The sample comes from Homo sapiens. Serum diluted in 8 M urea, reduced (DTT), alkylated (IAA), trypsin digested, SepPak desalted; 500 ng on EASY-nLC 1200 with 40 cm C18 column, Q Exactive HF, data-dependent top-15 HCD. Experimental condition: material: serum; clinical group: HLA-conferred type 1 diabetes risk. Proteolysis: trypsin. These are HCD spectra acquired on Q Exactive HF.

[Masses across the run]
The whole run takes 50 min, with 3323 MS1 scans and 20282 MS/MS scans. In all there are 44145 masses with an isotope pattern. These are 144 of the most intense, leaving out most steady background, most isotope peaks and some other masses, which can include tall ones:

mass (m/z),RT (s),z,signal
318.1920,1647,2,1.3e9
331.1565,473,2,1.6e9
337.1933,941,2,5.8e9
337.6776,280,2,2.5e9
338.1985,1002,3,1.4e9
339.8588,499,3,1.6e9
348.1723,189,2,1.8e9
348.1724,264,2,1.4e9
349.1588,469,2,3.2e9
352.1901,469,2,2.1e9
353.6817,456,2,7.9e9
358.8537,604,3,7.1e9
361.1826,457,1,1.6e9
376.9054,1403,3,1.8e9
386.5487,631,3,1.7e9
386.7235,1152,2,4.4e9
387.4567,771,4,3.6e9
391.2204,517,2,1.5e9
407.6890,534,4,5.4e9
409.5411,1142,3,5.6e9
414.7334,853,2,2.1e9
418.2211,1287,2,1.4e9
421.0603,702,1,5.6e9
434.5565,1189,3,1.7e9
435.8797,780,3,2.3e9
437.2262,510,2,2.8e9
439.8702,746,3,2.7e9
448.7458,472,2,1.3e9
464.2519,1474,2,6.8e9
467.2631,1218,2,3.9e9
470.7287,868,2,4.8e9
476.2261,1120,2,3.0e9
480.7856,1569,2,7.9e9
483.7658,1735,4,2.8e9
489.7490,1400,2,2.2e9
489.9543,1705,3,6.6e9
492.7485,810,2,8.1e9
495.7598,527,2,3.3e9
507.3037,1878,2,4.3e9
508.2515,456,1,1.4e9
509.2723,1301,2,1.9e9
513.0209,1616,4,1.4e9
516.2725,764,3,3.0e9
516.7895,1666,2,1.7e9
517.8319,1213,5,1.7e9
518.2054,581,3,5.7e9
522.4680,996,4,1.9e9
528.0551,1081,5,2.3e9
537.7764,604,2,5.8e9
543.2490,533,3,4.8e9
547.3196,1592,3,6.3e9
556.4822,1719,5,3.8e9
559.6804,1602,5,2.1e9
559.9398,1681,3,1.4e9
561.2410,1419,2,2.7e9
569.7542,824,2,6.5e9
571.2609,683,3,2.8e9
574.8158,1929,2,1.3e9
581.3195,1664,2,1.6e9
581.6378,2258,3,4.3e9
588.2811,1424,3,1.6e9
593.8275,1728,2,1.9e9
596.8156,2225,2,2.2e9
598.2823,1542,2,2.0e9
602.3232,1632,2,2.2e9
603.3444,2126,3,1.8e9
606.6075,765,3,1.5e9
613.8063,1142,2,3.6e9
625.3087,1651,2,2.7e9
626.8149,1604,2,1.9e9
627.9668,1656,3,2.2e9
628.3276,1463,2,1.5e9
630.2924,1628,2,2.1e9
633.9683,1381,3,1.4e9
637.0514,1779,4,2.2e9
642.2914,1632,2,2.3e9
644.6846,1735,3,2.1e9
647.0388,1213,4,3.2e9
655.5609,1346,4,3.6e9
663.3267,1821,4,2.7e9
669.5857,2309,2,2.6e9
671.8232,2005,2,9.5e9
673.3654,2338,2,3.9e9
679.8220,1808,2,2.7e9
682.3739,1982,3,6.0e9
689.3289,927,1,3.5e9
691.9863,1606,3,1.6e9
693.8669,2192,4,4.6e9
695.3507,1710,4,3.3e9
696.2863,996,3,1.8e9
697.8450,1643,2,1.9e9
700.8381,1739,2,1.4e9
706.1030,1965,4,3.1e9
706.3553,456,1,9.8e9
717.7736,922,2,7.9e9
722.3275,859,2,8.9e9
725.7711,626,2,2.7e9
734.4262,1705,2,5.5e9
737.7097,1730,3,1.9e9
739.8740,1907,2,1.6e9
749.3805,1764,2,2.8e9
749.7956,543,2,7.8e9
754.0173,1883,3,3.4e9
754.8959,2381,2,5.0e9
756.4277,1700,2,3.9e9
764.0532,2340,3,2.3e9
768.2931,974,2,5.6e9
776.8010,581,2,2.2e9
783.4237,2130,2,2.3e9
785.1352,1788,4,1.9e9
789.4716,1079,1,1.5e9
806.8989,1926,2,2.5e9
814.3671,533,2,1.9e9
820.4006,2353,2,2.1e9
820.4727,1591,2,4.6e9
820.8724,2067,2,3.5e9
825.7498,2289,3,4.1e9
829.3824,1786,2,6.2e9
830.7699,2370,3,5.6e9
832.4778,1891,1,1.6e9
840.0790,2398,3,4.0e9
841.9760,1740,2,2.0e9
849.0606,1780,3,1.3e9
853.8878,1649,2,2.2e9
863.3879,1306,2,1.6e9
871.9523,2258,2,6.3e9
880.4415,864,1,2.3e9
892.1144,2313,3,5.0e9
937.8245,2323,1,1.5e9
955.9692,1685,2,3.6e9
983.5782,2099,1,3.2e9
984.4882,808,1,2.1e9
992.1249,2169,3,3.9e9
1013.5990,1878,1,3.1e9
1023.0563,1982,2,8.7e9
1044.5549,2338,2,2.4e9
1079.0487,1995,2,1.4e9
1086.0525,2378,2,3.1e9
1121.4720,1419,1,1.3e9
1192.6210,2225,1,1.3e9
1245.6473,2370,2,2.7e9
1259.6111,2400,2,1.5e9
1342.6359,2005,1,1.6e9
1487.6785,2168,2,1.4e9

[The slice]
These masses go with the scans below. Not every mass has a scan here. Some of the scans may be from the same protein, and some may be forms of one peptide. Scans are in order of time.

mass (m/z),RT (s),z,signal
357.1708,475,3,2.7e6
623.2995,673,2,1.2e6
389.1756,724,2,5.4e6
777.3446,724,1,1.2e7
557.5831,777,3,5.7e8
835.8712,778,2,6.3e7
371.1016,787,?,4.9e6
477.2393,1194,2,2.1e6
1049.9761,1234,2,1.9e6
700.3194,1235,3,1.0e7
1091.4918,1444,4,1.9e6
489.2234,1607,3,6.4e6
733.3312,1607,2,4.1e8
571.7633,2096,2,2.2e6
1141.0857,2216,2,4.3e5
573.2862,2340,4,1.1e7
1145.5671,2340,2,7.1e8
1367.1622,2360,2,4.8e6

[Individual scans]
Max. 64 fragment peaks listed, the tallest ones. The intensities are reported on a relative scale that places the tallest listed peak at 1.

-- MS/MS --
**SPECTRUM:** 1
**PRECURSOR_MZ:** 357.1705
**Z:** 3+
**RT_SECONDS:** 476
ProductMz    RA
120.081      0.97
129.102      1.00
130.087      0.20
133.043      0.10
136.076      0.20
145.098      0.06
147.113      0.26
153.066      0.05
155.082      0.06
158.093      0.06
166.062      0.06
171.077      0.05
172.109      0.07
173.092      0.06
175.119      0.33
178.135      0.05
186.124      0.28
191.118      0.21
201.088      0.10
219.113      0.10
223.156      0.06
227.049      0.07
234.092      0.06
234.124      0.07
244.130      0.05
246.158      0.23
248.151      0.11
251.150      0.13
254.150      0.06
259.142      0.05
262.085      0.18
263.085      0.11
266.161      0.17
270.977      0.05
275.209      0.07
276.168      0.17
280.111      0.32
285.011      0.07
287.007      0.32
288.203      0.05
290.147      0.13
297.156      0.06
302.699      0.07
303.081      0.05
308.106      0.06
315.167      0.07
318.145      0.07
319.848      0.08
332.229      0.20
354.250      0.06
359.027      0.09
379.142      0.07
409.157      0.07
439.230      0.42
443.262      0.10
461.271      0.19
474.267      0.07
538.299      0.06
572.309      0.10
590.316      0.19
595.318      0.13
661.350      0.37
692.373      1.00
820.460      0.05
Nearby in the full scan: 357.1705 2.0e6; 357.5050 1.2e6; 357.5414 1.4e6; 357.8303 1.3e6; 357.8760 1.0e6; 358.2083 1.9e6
Ranked matches:
- TC[Carbamidomethyl]FAEEGKK (very high, 99%)
Source protein: Albumin (ALB, P02768)
Assigned peaks: 120.081 (immonium F) | 129.102 (y(1)-H2O) | 130.087 (y(1)-NH3) | 133.043 (immonium C(cam)) | 147.113 (y(1)) | 234.092 (a(2)) | 262.085 (b(2)) | 275.209 (y(2)) | 297.156 (int. EGK-H2O) | 315.167 (int. EGK) | 332.229 (y(3)) | 379.142 (int. C[Carbamidomethyl]FA) | 409.157 (b(3)) | 443.262 (y(4)-H2O) | 461.271 (y(4)) | 572.309 (y(5)-H2O) | 590.316 (y(5)) | 661.350 (y(6))

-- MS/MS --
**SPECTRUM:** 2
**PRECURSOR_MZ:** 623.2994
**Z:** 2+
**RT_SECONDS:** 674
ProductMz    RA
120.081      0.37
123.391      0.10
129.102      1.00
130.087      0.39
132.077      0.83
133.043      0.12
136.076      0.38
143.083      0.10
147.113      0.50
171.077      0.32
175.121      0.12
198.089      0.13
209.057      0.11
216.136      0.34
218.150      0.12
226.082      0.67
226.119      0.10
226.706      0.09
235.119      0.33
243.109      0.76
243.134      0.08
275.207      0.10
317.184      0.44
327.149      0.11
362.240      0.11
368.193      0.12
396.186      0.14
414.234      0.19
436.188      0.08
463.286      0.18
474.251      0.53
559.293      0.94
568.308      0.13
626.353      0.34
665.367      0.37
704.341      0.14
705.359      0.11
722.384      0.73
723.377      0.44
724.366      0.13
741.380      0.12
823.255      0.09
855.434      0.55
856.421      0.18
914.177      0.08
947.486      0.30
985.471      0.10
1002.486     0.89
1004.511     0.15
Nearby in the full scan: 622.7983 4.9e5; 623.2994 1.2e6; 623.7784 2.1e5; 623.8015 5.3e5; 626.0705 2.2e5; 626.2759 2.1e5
Ranked matches:
- NQFNDYTSKK selected as M+1 (very high, 99%)
Source protein: Cholinesterase (BCHE, P06276)
Assigned peaks: 120.081 (immonium F) | 129.102 (y(1)-H2O) | 130.087 (y(1)-NH3) | 136.076 (immonium Y) | 147.113 (y(1)) | 216.136 (int. SK) | 226.082 (b(2)-NH3) | 243.109 (b(2)) | 275.207 (y(2)) | 317.184 (int. TSK) | 362.240 (y(3)) | 463.286 (y(4)) | 626.353 (y(5)) | 723.377 (y(6)-H2O) | 741.380 (y(6)) | 855.434 (y(7)) | 985.471 (y(8)-NH3) | 1002.486 (y(8))

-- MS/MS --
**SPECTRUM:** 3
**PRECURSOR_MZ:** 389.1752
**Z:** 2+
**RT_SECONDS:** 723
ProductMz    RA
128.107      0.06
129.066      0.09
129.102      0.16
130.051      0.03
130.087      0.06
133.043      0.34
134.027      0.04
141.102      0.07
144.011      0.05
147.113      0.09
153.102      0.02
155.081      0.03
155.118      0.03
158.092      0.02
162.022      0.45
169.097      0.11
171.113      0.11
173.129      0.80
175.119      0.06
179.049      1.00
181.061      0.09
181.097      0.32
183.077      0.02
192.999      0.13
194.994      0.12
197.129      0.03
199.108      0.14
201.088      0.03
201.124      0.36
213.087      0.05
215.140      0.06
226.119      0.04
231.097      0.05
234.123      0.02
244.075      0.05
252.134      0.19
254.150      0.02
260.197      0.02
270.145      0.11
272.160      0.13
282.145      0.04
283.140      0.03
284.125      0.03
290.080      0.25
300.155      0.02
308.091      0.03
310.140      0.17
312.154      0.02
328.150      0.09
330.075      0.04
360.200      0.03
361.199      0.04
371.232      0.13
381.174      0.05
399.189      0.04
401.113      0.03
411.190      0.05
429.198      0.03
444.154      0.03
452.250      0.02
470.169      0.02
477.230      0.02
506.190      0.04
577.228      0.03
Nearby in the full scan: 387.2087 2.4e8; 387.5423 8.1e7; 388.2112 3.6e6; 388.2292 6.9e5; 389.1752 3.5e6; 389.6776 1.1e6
Ranked matches:
- TVAPTEC[Carbamidomethyl] (high, 90%)
Source protein: Immunoglobulin lambda-1 light chain (P0DOX8) (or a close relative)
Assigned peaks: 133.043 (immonium C(cam)) | 173.129 (a(2)) | 179.049 (y(1)) | 201.124 (b(2)) | 252.134 (int. APT-H2O) | 254.150 (b(3)-H2O) | 270.145 (int. APT) | 272.160 (b(3)) | 290.080 (y(2)-H2O) | 308.091 (y(2)) | 310.140 (int. PTE-H2O) | 328.150 (int. PTE) | 399.189 (int. APTE) | 452.250 (b(5)-H2O) | 506.190 (y(4)) | 577.228 (y(5))

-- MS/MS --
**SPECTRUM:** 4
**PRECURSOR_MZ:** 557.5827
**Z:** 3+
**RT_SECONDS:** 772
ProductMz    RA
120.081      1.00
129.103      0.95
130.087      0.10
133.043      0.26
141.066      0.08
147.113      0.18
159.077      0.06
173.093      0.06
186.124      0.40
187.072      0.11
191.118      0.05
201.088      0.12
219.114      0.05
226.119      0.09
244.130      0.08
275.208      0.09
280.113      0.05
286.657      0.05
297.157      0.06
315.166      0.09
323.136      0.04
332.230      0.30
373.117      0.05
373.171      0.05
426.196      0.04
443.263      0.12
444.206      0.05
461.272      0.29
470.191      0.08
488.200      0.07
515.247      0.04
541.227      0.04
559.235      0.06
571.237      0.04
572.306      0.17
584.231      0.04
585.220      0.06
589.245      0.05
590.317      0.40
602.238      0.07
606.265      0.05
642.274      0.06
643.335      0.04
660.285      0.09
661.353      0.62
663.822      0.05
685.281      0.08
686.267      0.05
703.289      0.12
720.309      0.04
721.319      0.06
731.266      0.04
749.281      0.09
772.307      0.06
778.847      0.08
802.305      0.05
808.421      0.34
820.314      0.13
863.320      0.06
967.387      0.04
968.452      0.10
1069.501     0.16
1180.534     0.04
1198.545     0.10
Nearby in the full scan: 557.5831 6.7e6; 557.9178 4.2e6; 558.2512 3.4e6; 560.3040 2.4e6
Against scan 1, the neutral mass is about 601.24 Da heavier. Shared peaks include that scan's y(1), y(2), y(3), y(4), y(5) and y(6). Shifted by that mass: scan 1's b(2) to 863.320 (b(7) here).
Ranked matches:
- [Carbamyl]-ADDKETC[Carbamidomethyl]FAEEGKK (high, 90%)
Source protein: Albumin (ALB, P02768)
Assigned peaks: 120.081 (immonium F) | 129.103 (y(1)-H2O) | 130.087 (y(1)-NH3) | 133.043 (immonium C(cam)) | 147.113 (y(1)) | 159.077 (int. EG-CO) | 173.093 (int. AE-CO) | 186.124 (int. GK) | 187.072 (int. EG) | 191.118 (int. FA-CO) | 201.088 (int. AE) | 219.114 (int. FA) | 244.130 (int. DK) | 275.208 (y(2)) | 286.657 (y(5)-H2O++) | 297.157 (int. EGK-H2O) | 315.166 (int. EGK) | 332.230 (y(3)) | 373.171 (int. DKE) | 443.263 (y(4)-H2O) | 444.206 (int. EEGK) | 461.272 (y(4)) | 488.200 (int. DDKE) | 572.306 (y(5)-H2O) | 584.231 (b(5)-H2O) | 585.220 (b(5)-NH3) | 590.317 (y(5)) | 602.238 (b(5)) | 661.353 (y(6)) | 663.822 (y(11)++) | 685.281 (b(6)-H2O) | 686.267 (b(6)-NH3) | 703.289 (b(6)) | 778.847 (y(13)++) | 808.421 (y(7)) | 863.320 (b(7)) | 968.452 (y(8)) | 1069.501 (y(9)) | 1180.534 (y(10)-H2O) | 1198.545 (y(10))

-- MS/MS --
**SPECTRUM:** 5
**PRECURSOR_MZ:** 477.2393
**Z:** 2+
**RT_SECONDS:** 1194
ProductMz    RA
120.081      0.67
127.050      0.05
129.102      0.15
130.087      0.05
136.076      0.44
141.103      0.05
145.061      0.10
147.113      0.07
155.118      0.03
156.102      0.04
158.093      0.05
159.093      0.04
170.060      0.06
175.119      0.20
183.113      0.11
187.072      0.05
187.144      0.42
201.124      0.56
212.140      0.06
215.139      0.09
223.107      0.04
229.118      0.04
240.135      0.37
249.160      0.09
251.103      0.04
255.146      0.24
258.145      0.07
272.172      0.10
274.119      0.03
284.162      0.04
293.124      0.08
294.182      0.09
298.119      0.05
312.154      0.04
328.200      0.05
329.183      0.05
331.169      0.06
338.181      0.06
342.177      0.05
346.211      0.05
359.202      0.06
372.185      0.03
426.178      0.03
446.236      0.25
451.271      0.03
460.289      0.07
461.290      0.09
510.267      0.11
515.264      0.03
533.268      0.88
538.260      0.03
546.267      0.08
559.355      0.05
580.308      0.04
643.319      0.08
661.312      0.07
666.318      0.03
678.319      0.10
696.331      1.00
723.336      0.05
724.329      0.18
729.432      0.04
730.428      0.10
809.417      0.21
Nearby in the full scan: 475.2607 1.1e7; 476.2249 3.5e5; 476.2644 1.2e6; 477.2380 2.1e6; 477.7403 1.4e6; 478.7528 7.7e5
Ranked matches:
- [Carbamyl]-TLYSSSPR (high, 90%)
Source protein: Plasma protease C1 inhibitor (SERPING1, P05155)
Assigned peaks: 136.076 (immonium Y) | 145.061 (b(1)) | 158.093 (y(1)-NH3) | 175.119 (y(1)) | 223.107 (int. YS-CO) | 240.135 (b(2)-H2O) | 251.103 (int. YS) | 255.146 (y(2)-NH3) | 258.145 (b(2)) | 272.172 (y(2)) | 342.177 (y(3)-NH3) | 359.202 (y(3)) | 446.236 (y(4)) | 533.268 (y(5)) | 678.319 (y(6)-H2O) | 696.331 (y(6)) | 809.417 (y(7))

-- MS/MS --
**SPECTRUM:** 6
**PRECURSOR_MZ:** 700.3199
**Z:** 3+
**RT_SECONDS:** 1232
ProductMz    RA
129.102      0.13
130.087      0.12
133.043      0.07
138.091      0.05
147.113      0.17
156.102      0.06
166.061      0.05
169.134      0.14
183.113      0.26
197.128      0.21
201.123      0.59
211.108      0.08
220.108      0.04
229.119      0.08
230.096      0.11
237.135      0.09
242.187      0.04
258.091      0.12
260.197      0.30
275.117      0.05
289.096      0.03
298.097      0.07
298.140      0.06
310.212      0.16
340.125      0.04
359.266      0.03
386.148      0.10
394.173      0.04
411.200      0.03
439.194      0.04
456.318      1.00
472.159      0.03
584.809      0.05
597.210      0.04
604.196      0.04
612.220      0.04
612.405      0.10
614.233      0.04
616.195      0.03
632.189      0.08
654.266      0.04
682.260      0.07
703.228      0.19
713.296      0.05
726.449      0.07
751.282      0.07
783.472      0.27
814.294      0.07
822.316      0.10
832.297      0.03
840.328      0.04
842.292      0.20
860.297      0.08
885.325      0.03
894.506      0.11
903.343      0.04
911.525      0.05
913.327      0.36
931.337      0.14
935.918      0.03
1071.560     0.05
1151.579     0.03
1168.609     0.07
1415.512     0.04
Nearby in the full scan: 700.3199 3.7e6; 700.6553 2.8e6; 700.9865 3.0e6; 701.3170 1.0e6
Ranked matches:
- EVSSC[Carbamidomethyl]HC[Carbamidomethyl]APC[Carbamidomethyl]QGNGVPVLK (very high, 99%)
Source protein: Complement component C8 beta chain (C8B, P07358)
Assigned peaks: 129.102 (y(1)-H2O) | 130.087 (y(1)-NH3) | 133.043 (immonium C(cam)) | 147.113 (y(1)) | 169.134 (int. VP-CO) | 197.128 (int. VP) | 201.123 (a(2)) | 211.108 (b(2)-H2O) | 229.119 (b(2)) | 230.096 (int. PC[Carbamidomethyl]-CO) | 242.187 (y(2)-H2O) | 258.091 (int. PC[Carbamidomethyl]) | 260.197 (y(2)) | 289.096 (int. C[Carbamidomethyl]Q) | 298.097 (int. C[Carbamidomethyl]H) | 298.140 (b(3)-H2O) | 310.212 (int. PVL) | 359.266 (y(3)) | 386.148 (int. PC[Carbamidomethyl]Q) | 456.318 (y(4)) | 472.159 (int. SSC[Carbamidomethyl]H) | 584.809 (y(11)++) | 612.405 (y(6)) | 614.233 (int. PC[Carbamidomethyl]QGNG) | 682.260 (b(6)-H2O) | 726.449 (y(7)) | 783.472 (y(8)) | 822.316 (b(15)++) | 842.292 (b(7)-H2O) | 860.297 (b(7)) | 894.506 (y(9)-NH3) | 903.343 (a(8)) | 911.525 (y(9)) | 913.327 (b(8)-H2O) | 931.337 (b(8)) | 935.918 (y(17)++) | 1071.560 (y(10)) | 1151.579 (y(11)-NH3) | 1168.609 (y(11))

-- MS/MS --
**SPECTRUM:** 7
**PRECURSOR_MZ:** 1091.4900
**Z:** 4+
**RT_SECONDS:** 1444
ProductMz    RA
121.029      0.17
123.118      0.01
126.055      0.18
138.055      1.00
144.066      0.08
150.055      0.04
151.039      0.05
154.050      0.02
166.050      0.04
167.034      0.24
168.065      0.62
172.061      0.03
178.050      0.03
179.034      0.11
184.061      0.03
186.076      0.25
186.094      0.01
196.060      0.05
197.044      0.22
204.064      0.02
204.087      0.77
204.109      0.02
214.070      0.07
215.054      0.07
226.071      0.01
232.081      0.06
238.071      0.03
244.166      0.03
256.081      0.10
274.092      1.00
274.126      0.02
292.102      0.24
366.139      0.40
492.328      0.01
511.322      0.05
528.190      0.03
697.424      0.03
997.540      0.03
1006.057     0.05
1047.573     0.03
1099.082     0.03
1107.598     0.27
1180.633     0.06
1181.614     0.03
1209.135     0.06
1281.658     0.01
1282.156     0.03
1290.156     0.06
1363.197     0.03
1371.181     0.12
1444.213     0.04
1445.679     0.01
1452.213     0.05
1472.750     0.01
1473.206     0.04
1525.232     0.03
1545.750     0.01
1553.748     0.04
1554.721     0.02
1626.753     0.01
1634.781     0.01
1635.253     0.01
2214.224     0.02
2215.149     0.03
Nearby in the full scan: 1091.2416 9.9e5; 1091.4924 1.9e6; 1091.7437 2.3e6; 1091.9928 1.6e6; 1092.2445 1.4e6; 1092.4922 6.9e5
Ranked matches:
- KLHINHNN[Glycan:HexNAc4Hex5Fuc1NeuAc2]LTESVGPLPK selected as M+1 (high, 90%)
Source protein: Lumican (LUM, P51884)
Assigned peaks: 138.055 (oxonium HexNAc fragment) | 144.066 (oxonium HexNAc fragment) | 168.065 (oxonium HexNAc-2H2O) | 186.076 (oxonium HexNAc-H2O) | 204.087 (oxonium HexNAc) | 244.166 (y(2)) | 274.092 (oxonium NeuAc-H2O) | 292.102 (oxonium NeuAc) | 366.139 (oxonium HexHexNAc) | 492.328 (b(4)) | 511.322 (y(5)) | 528.190 (oxonium Hex2HexNAc) | 697.424 (y(7)) | 1006.057 (Y0++) | 1107.598 (Y1++) | 1180.633 (Y1+Fuc++) | 1209.135 (Y2++) | 1282.156 (Y2+Fuc++) | 1290.156 (Y3++) | 1371.181 (Y4++) | 1452.213 (Y5++) | 2214.224 (Y1)

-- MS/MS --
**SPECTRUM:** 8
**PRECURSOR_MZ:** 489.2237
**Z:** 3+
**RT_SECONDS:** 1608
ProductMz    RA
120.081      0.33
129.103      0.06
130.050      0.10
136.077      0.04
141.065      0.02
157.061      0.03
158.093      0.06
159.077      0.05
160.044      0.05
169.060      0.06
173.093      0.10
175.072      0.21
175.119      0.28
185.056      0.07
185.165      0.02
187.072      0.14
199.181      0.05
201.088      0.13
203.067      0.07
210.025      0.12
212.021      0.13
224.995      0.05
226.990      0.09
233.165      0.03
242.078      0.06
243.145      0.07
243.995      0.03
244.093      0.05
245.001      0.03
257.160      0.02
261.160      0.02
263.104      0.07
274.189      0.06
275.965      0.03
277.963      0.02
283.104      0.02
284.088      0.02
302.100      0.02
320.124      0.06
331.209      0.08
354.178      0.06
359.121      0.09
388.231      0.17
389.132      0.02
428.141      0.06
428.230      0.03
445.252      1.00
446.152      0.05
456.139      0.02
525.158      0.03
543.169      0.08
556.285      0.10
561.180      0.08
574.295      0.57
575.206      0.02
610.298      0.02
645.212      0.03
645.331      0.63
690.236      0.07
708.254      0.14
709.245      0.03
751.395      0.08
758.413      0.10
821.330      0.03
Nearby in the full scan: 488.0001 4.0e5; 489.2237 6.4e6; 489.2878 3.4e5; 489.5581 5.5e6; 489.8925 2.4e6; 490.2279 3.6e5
Ranked matches:
- DSGEGDFLAEGGGVR (very high, 99%)
Source protein: Fibrinogen alpha chain (FGA, P02671)
Assigned peaks: 120.081 (immonium F) | 158.093 (y(1)-NH3) | 159.077 (int. GE-CO) | 169.060 (int. GE-H2O) | 173.093 (int. AE-CO) | 175.072 (a(2)) | 175.119 (y(1)) | 185.056 (b(2)-H2O) | 187.072 (int. GE) | 201.088 (int. AE) | 203.067 (b(2)) | 233.165 (int. FL-CO) | 242.078 (b(3)-H2O) | 244.093 (int. GEG) | 257.160 (y(2)-NH3) | 261.160 (int. FL) | 263.104 (int. DF) | 274.189 (y(2)) | 284.088 (int. EGD-H2O) | 302.100 (int. EGD) | 320.124 (int. GDF) | 331.209 (y(3)) | 359.121 (int. GEGD) | 388.231 (y(4)) | 389.132 (b(4)) | 428.141 (b(5)-H2O) | 428.230 (y(5)-NH3) | 445.252 (y(5)) | 446.152 (b(5)) | 543.169 (b(6)-H2O) | 556.285 (y(6)-H2O) | 561.180 (b(6)) | 574.295 (y(6)) | 645.331 (y(7)) | 690.236 (b(7)-H2O) | 708.254 (b(7)) | 758.413 (y(8)) | 821.330 (b(8))

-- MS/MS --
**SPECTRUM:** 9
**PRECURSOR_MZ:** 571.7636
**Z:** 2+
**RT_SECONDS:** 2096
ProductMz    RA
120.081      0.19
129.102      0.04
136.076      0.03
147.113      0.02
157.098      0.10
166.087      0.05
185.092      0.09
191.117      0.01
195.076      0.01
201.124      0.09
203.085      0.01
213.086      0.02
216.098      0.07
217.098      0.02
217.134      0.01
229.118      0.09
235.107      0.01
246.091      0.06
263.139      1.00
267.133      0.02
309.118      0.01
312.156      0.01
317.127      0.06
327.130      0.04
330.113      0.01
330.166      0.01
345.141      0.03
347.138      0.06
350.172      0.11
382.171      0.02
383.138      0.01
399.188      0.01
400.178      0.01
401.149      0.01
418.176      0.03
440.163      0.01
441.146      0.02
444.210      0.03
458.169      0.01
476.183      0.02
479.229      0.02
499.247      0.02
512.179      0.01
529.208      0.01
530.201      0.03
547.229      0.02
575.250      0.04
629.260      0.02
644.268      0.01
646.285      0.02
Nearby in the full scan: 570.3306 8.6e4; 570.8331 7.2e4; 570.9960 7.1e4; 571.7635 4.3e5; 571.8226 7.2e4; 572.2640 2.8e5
Ranked matches:
- VETNMAFSPF (very high, 99%)
Source protein: Plasma protease C1 inhibitor (SERPING1, P05155)
Assigned peaks: 120.081 (immonium F) | 157.098 (int. SP-CO) | 166.087 (y(1)) | 185.092 (int. SP) | 201.124 (a(2)) | 203.085 (int. MA) | 216.098 (int. TN) | 217.098 (int. FS-H2O) | 229.118 (b(2)) | 235.107 (int. FS) | 246.091 (int. NM) | 263.139 (y(2)) | 312.156 (b(3)-H2O) | 317.127 (int. NMA) | 327.130 (int. ETN-H2O) | 330.166 (b(3)) | 345.141 (int. ETN) | 347.138 (int. TNM) | 350.172 (y(3)) | 418.176 (int. TNMA) | 444.210 (b(4)) | 476.183 (int. ETNM) | 479.229 (y(4)-H2O) | 575.250 (b(5)) | 629.260 (b(6)-NH3) | 646.285 (b(6))

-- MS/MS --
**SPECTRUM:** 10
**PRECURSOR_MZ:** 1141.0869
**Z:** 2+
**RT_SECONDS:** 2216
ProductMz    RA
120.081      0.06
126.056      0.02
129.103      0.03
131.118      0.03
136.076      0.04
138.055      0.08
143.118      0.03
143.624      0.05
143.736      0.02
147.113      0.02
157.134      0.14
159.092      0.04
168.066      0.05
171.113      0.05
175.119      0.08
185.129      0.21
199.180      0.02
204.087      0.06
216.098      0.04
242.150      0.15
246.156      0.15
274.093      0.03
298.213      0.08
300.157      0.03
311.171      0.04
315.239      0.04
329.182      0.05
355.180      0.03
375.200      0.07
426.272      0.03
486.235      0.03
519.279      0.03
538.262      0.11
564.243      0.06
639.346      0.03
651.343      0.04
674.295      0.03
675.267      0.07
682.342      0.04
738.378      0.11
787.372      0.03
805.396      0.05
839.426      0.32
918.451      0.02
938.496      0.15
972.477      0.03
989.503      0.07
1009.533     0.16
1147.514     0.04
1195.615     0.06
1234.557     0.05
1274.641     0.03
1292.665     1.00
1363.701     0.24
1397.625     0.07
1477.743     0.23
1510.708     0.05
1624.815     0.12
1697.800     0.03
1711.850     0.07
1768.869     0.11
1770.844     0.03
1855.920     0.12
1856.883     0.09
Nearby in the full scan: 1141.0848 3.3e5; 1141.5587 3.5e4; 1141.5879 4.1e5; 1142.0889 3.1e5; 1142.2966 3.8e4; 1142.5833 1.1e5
Ranked matches:
- AILQSGSFNAPWAVTSLYEAR (very high, 99%)
Source protein: Cholinesterase (BCHE, P06276)
Assigned peaks: 120.081 (immonium F) | 136.076 (immonium Y) | 157.134 (a(2)) | 159.092 (immonium W) | 175.119 (y(1)) | 185.129 (b(2)) | 216.098 (int. QS) | 242.150 (int. LQ) | 246.156 (y(2)) | 298.213 (b(3)) | 311.171 (int. LQS-H2O) | 329.182 (int. LQS) | 375.200 (y(3)) | 426.272 (b(4)) | 538.262 (y(4)) | 639.346 (b(7)-H2O) | 651.343 (y(5)) | 738.378 (y(6)) | 839.426 (y(7)) | 938.496 (y(8)) | 972.477 (b(10)-NH3) | 989.503 (b(10)) | 1009.533 (y(9)) | 1195.615 (y(10)) | 1292.665 (y(11)) | 1363.701 (y(12)) | 1477.743 (y(13)) | 1624.815 (y(14)) | 1711.850 (y(15)) | 1768.869 (y(16))
Probably co-isolated: GLEWVSVIYSGGSTYYADSVK/2 at m/z 1141.06, with 147.113 (y(1)) | 171.113 (b(2)) | 300.157 (b(3)) | 486.235 (b(4)) | 519.279 (y(5)) | 682.342 (y(6)) | 1234.557 (y(12)) | 1397.625 (y(13)) | 1510.708 (y(14))

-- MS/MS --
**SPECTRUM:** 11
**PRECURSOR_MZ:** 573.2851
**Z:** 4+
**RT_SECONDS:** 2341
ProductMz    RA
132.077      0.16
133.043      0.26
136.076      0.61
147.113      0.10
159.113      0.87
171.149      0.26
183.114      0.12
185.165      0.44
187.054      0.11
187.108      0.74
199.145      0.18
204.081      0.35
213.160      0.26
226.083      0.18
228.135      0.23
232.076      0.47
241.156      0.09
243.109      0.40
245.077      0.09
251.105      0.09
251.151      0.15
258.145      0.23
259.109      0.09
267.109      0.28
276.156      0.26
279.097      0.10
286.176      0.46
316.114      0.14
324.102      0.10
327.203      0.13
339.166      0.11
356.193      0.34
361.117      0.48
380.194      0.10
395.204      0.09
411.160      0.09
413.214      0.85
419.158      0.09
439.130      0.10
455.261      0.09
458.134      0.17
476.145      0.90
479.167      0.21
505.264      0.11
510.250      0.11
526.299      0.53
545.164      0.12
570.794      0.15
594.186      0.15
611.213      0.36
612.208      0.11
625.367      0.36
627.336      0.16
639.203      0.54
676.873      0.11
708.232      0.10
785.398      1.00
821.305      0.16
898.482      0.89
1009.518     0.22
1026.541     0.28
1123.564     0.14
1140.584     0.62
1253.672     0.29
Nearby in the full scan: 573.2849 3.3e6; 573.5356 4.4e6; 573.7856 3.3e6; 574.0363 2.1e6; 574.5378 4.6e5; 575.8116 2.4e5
Ranked matches:
- C[Carbamidomethyl]AEDYLSVVLNQLC[Carbamidomethyl]VLHEK (very high, 99%)
Source protein: Albumin (ALB, P02768)
Assigned peaks: 133.043 (a(1)) | 136.076 (immonium Y) | 147.113 (y(1)) | 159.113 (int. SV-CO) | 171.149 (int. VV-CO) | 185.165 (int. VL-CO) | 187.108 (int. SV) | 199.145 (int. VV) | 204.081 (a(2)) | 213.160 (int. VL) | 228.135 (int. LN) | 232.076 (b(2)) | 243.109 (int. NQ) | 245.077 (int. ED) | 251.105 (int. DY-CO) | 251.151 (int. LH) | 258.145 (y(2)-H2O) | 267.109 (int. HE) | 276.156 (y(2)) | 279.097 (int. DY) | 286.176 (int. SVV) | 316.114 (int. AED) | 327.203 (int. VLN) | 356.193 (int. LNQ) | 361.117 (b(3)) | 380.194 (int. LHE) | 395.204 (y(3)-H2O) | 413.214 (y(3)) | 455.261 (int. VLNQ) | 458.134 (b(4)-H2O) | 476.145 (b(4)) | 505.264 (y(8)-NH3++) | 510.250 (int. C[Carbamidomethyl]VLH) | 526.299 (y(4)) | 570.794 (y(9)++) | 611.213 (a(5)) | 625.367 (y(5)) | 627.336 (y(10)++) | 639.203 (b(5)) | 676.873 (y(11)++) | 785.398 (y(6)) | 898.482 (y(7)) | 1009.518 (y(8)-NH3) | 1026.541 (y(8)) | 1123.564 (y(9)-NH3) | 1140.584 (y(9)) | 1253.672 (y(10))

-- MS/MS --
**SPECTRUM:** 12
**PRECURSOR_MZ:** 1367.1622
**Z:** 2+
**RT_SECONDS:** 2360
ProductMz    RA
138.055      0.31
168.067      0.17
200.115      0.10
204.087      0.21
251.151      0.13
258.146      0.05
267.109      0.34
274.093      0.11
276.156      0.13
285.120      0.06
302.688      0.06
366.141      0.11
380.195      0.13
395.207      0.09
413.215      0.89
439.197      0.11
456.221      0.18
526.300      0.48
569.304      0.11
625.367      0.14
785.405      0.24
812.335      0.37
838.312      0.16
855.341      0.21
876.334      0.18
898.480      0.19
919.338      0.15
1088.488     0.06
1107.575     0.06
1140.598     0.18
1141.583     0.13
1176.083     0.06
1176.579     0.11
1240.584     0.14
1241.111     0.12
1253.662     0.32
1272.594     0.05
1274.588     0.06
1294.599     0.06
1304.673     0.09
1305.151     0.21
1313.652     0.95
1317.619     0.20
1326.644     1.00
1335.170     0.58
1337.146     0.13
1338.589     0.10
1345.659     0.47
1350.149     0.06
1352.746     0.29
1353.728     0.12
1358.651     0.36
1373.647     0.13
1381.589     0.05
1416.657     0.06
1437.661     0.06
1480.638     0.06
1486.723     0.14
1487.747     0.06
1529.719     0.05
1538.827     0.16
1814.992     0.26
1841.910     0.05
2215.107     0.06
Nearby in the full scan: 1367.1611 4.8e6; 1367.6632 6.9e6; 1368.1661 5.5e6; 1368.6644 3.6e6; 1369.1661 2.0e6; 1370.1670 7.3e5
Relative to scan 11, this peptide measures about 443.20 Da heavier. The peaks in common include that scan's y(2), y(3), y(4), y(5), y(6), y(7), y(9) and y(10). Moved by the same mass: scan 11's b(4) to 919.338 (b(7) here).
Ranked matches:
- [Carbamyl]-RM[Oxidation]PC[Carbamidomethyl]AEDYLSVVLNQLC[Carbamidomethyl]VLHEK (moderate, 80%)
- [Carbamyl]-RMP[Oxidation]C[Carbamidomethyl]AEDYLSVVLNQLC[Carbamidomethyl]VLHEK (very low, 10%)
Too few site-determining ions to place the modification firmly.
Source protein: Albumin (ALB, P02768)
Assigned peaks under the best match: 200.115 (b(1)) | 258.146 (y(2)-H2O) | 276.156 (y(2)) | 380.195 (int. LHE) | 395.207 (y(3)-H2O) | 413.215 (y(3)) | 526.300 (y(4)) | 625.367 (y(5)) | 785.405 (y(6)) | 855.341 (b(7)-CH4SO) | 898.480 (y(7)) | 919.338 (b(7)) | 1140.598 (y(9)) | 1253.662 (y(10)) | 1335.170 (parent-CH4SO++) | 1352.746 (y(11)) | 1358.651 (parent-NH3++) | 1381.589 (b(11)) | 1416.657 (b(12)-CH4SO) | 1480.638 (b(12)) | 1538.827 (y(13)) | 1814.992 (y(15))

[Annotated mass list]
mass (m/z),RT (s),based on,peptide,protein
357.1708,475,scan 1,TC[Carbamidomethyl]FAEEGKK,ALB
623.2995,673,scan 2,NQFNDYTSKK selected as M+1,BCHE
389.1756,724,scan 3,TVAPTEC[Carbamidomethyl],Immunoglobulin lambda-1 light chain (P0DOX8) (or a close relative)
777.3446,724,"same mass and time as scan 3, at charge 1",TVAPTEC[Carbamidomethyl],Immunoglobulin lambda-1 light chain (P0DOX8) (or a close relative)
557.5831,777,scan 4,[Carbamyl]-ADDKETC[Carbamidomethyl]FAEEGKK,ALB
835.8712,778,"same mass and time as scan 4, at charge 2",[Carbamyl]-ADDKETC[Carbamidomethyl]FAEEGKK,ALB
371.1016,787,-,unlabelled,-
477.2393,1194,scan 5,[Carbamyl]-TLYSSSPR,SERPING1
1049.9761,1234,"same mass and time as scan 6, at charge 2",EVSSC[Carbamidomethyl]HC[Carbamidomethyl]APC[Carbamidomethyl]QGNGVPVLK,C8B
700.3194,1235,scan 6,EVSSC[Carbamidomethyl]HC[Carbamidomethyl]APC[Carbamidomethyl]QGNGVPVLK,C8B
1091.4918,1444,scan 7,KLHINHNN[Glycan:HexNAc4Hex5Fuc1NeuAc2]LTESVGPLPK selected as M+1,LUM
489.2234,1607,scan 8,DSGEGDFLAEGGGVR,FGA
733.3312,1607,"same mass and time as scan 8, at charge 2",DSGEGDFLAEGGGVR,FGA
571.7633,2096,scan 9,VETNMAFSPF,SERPING1
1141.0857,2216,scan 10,AILQSGSFNAPWAVTSLYEAR,BCHE
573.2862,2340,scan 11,C[Carbamidomethyl]AEDYLSVVLNQLC[Carbamidomethyl]VLHEK,ALB
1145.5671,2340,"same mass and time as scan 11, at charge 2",C[Carbamidomethyl]AEDYLSVVLNQLC[Carbamidomethyl]VLHEK,ALB
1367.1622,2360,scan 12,[Carbamyl]-RM[Oxidation]PC[Carbamidomethyl]AEDYLSVVLNQLC[Carbamidomethyl]VLHEK (site uncertain),ALB

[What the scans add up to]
- Scans 1, 4, 11 and 12: 4 peptides of Albumin (ALB, P02768). These scans cover residues 469-490 and 585-598 of its 609 residues.
- Scans 2 and 10: 2 peptides of Cholinesterase (BCHE, P06276). These scans cover residues 248-268 and 587-596 of its 602 residues.
- Scans 5 and 9: 2 peptides of Plasma protease C1 inhibitor (SERPING1, P05155). These scans cover residues 163-172 and 242-249 of its 500 residues.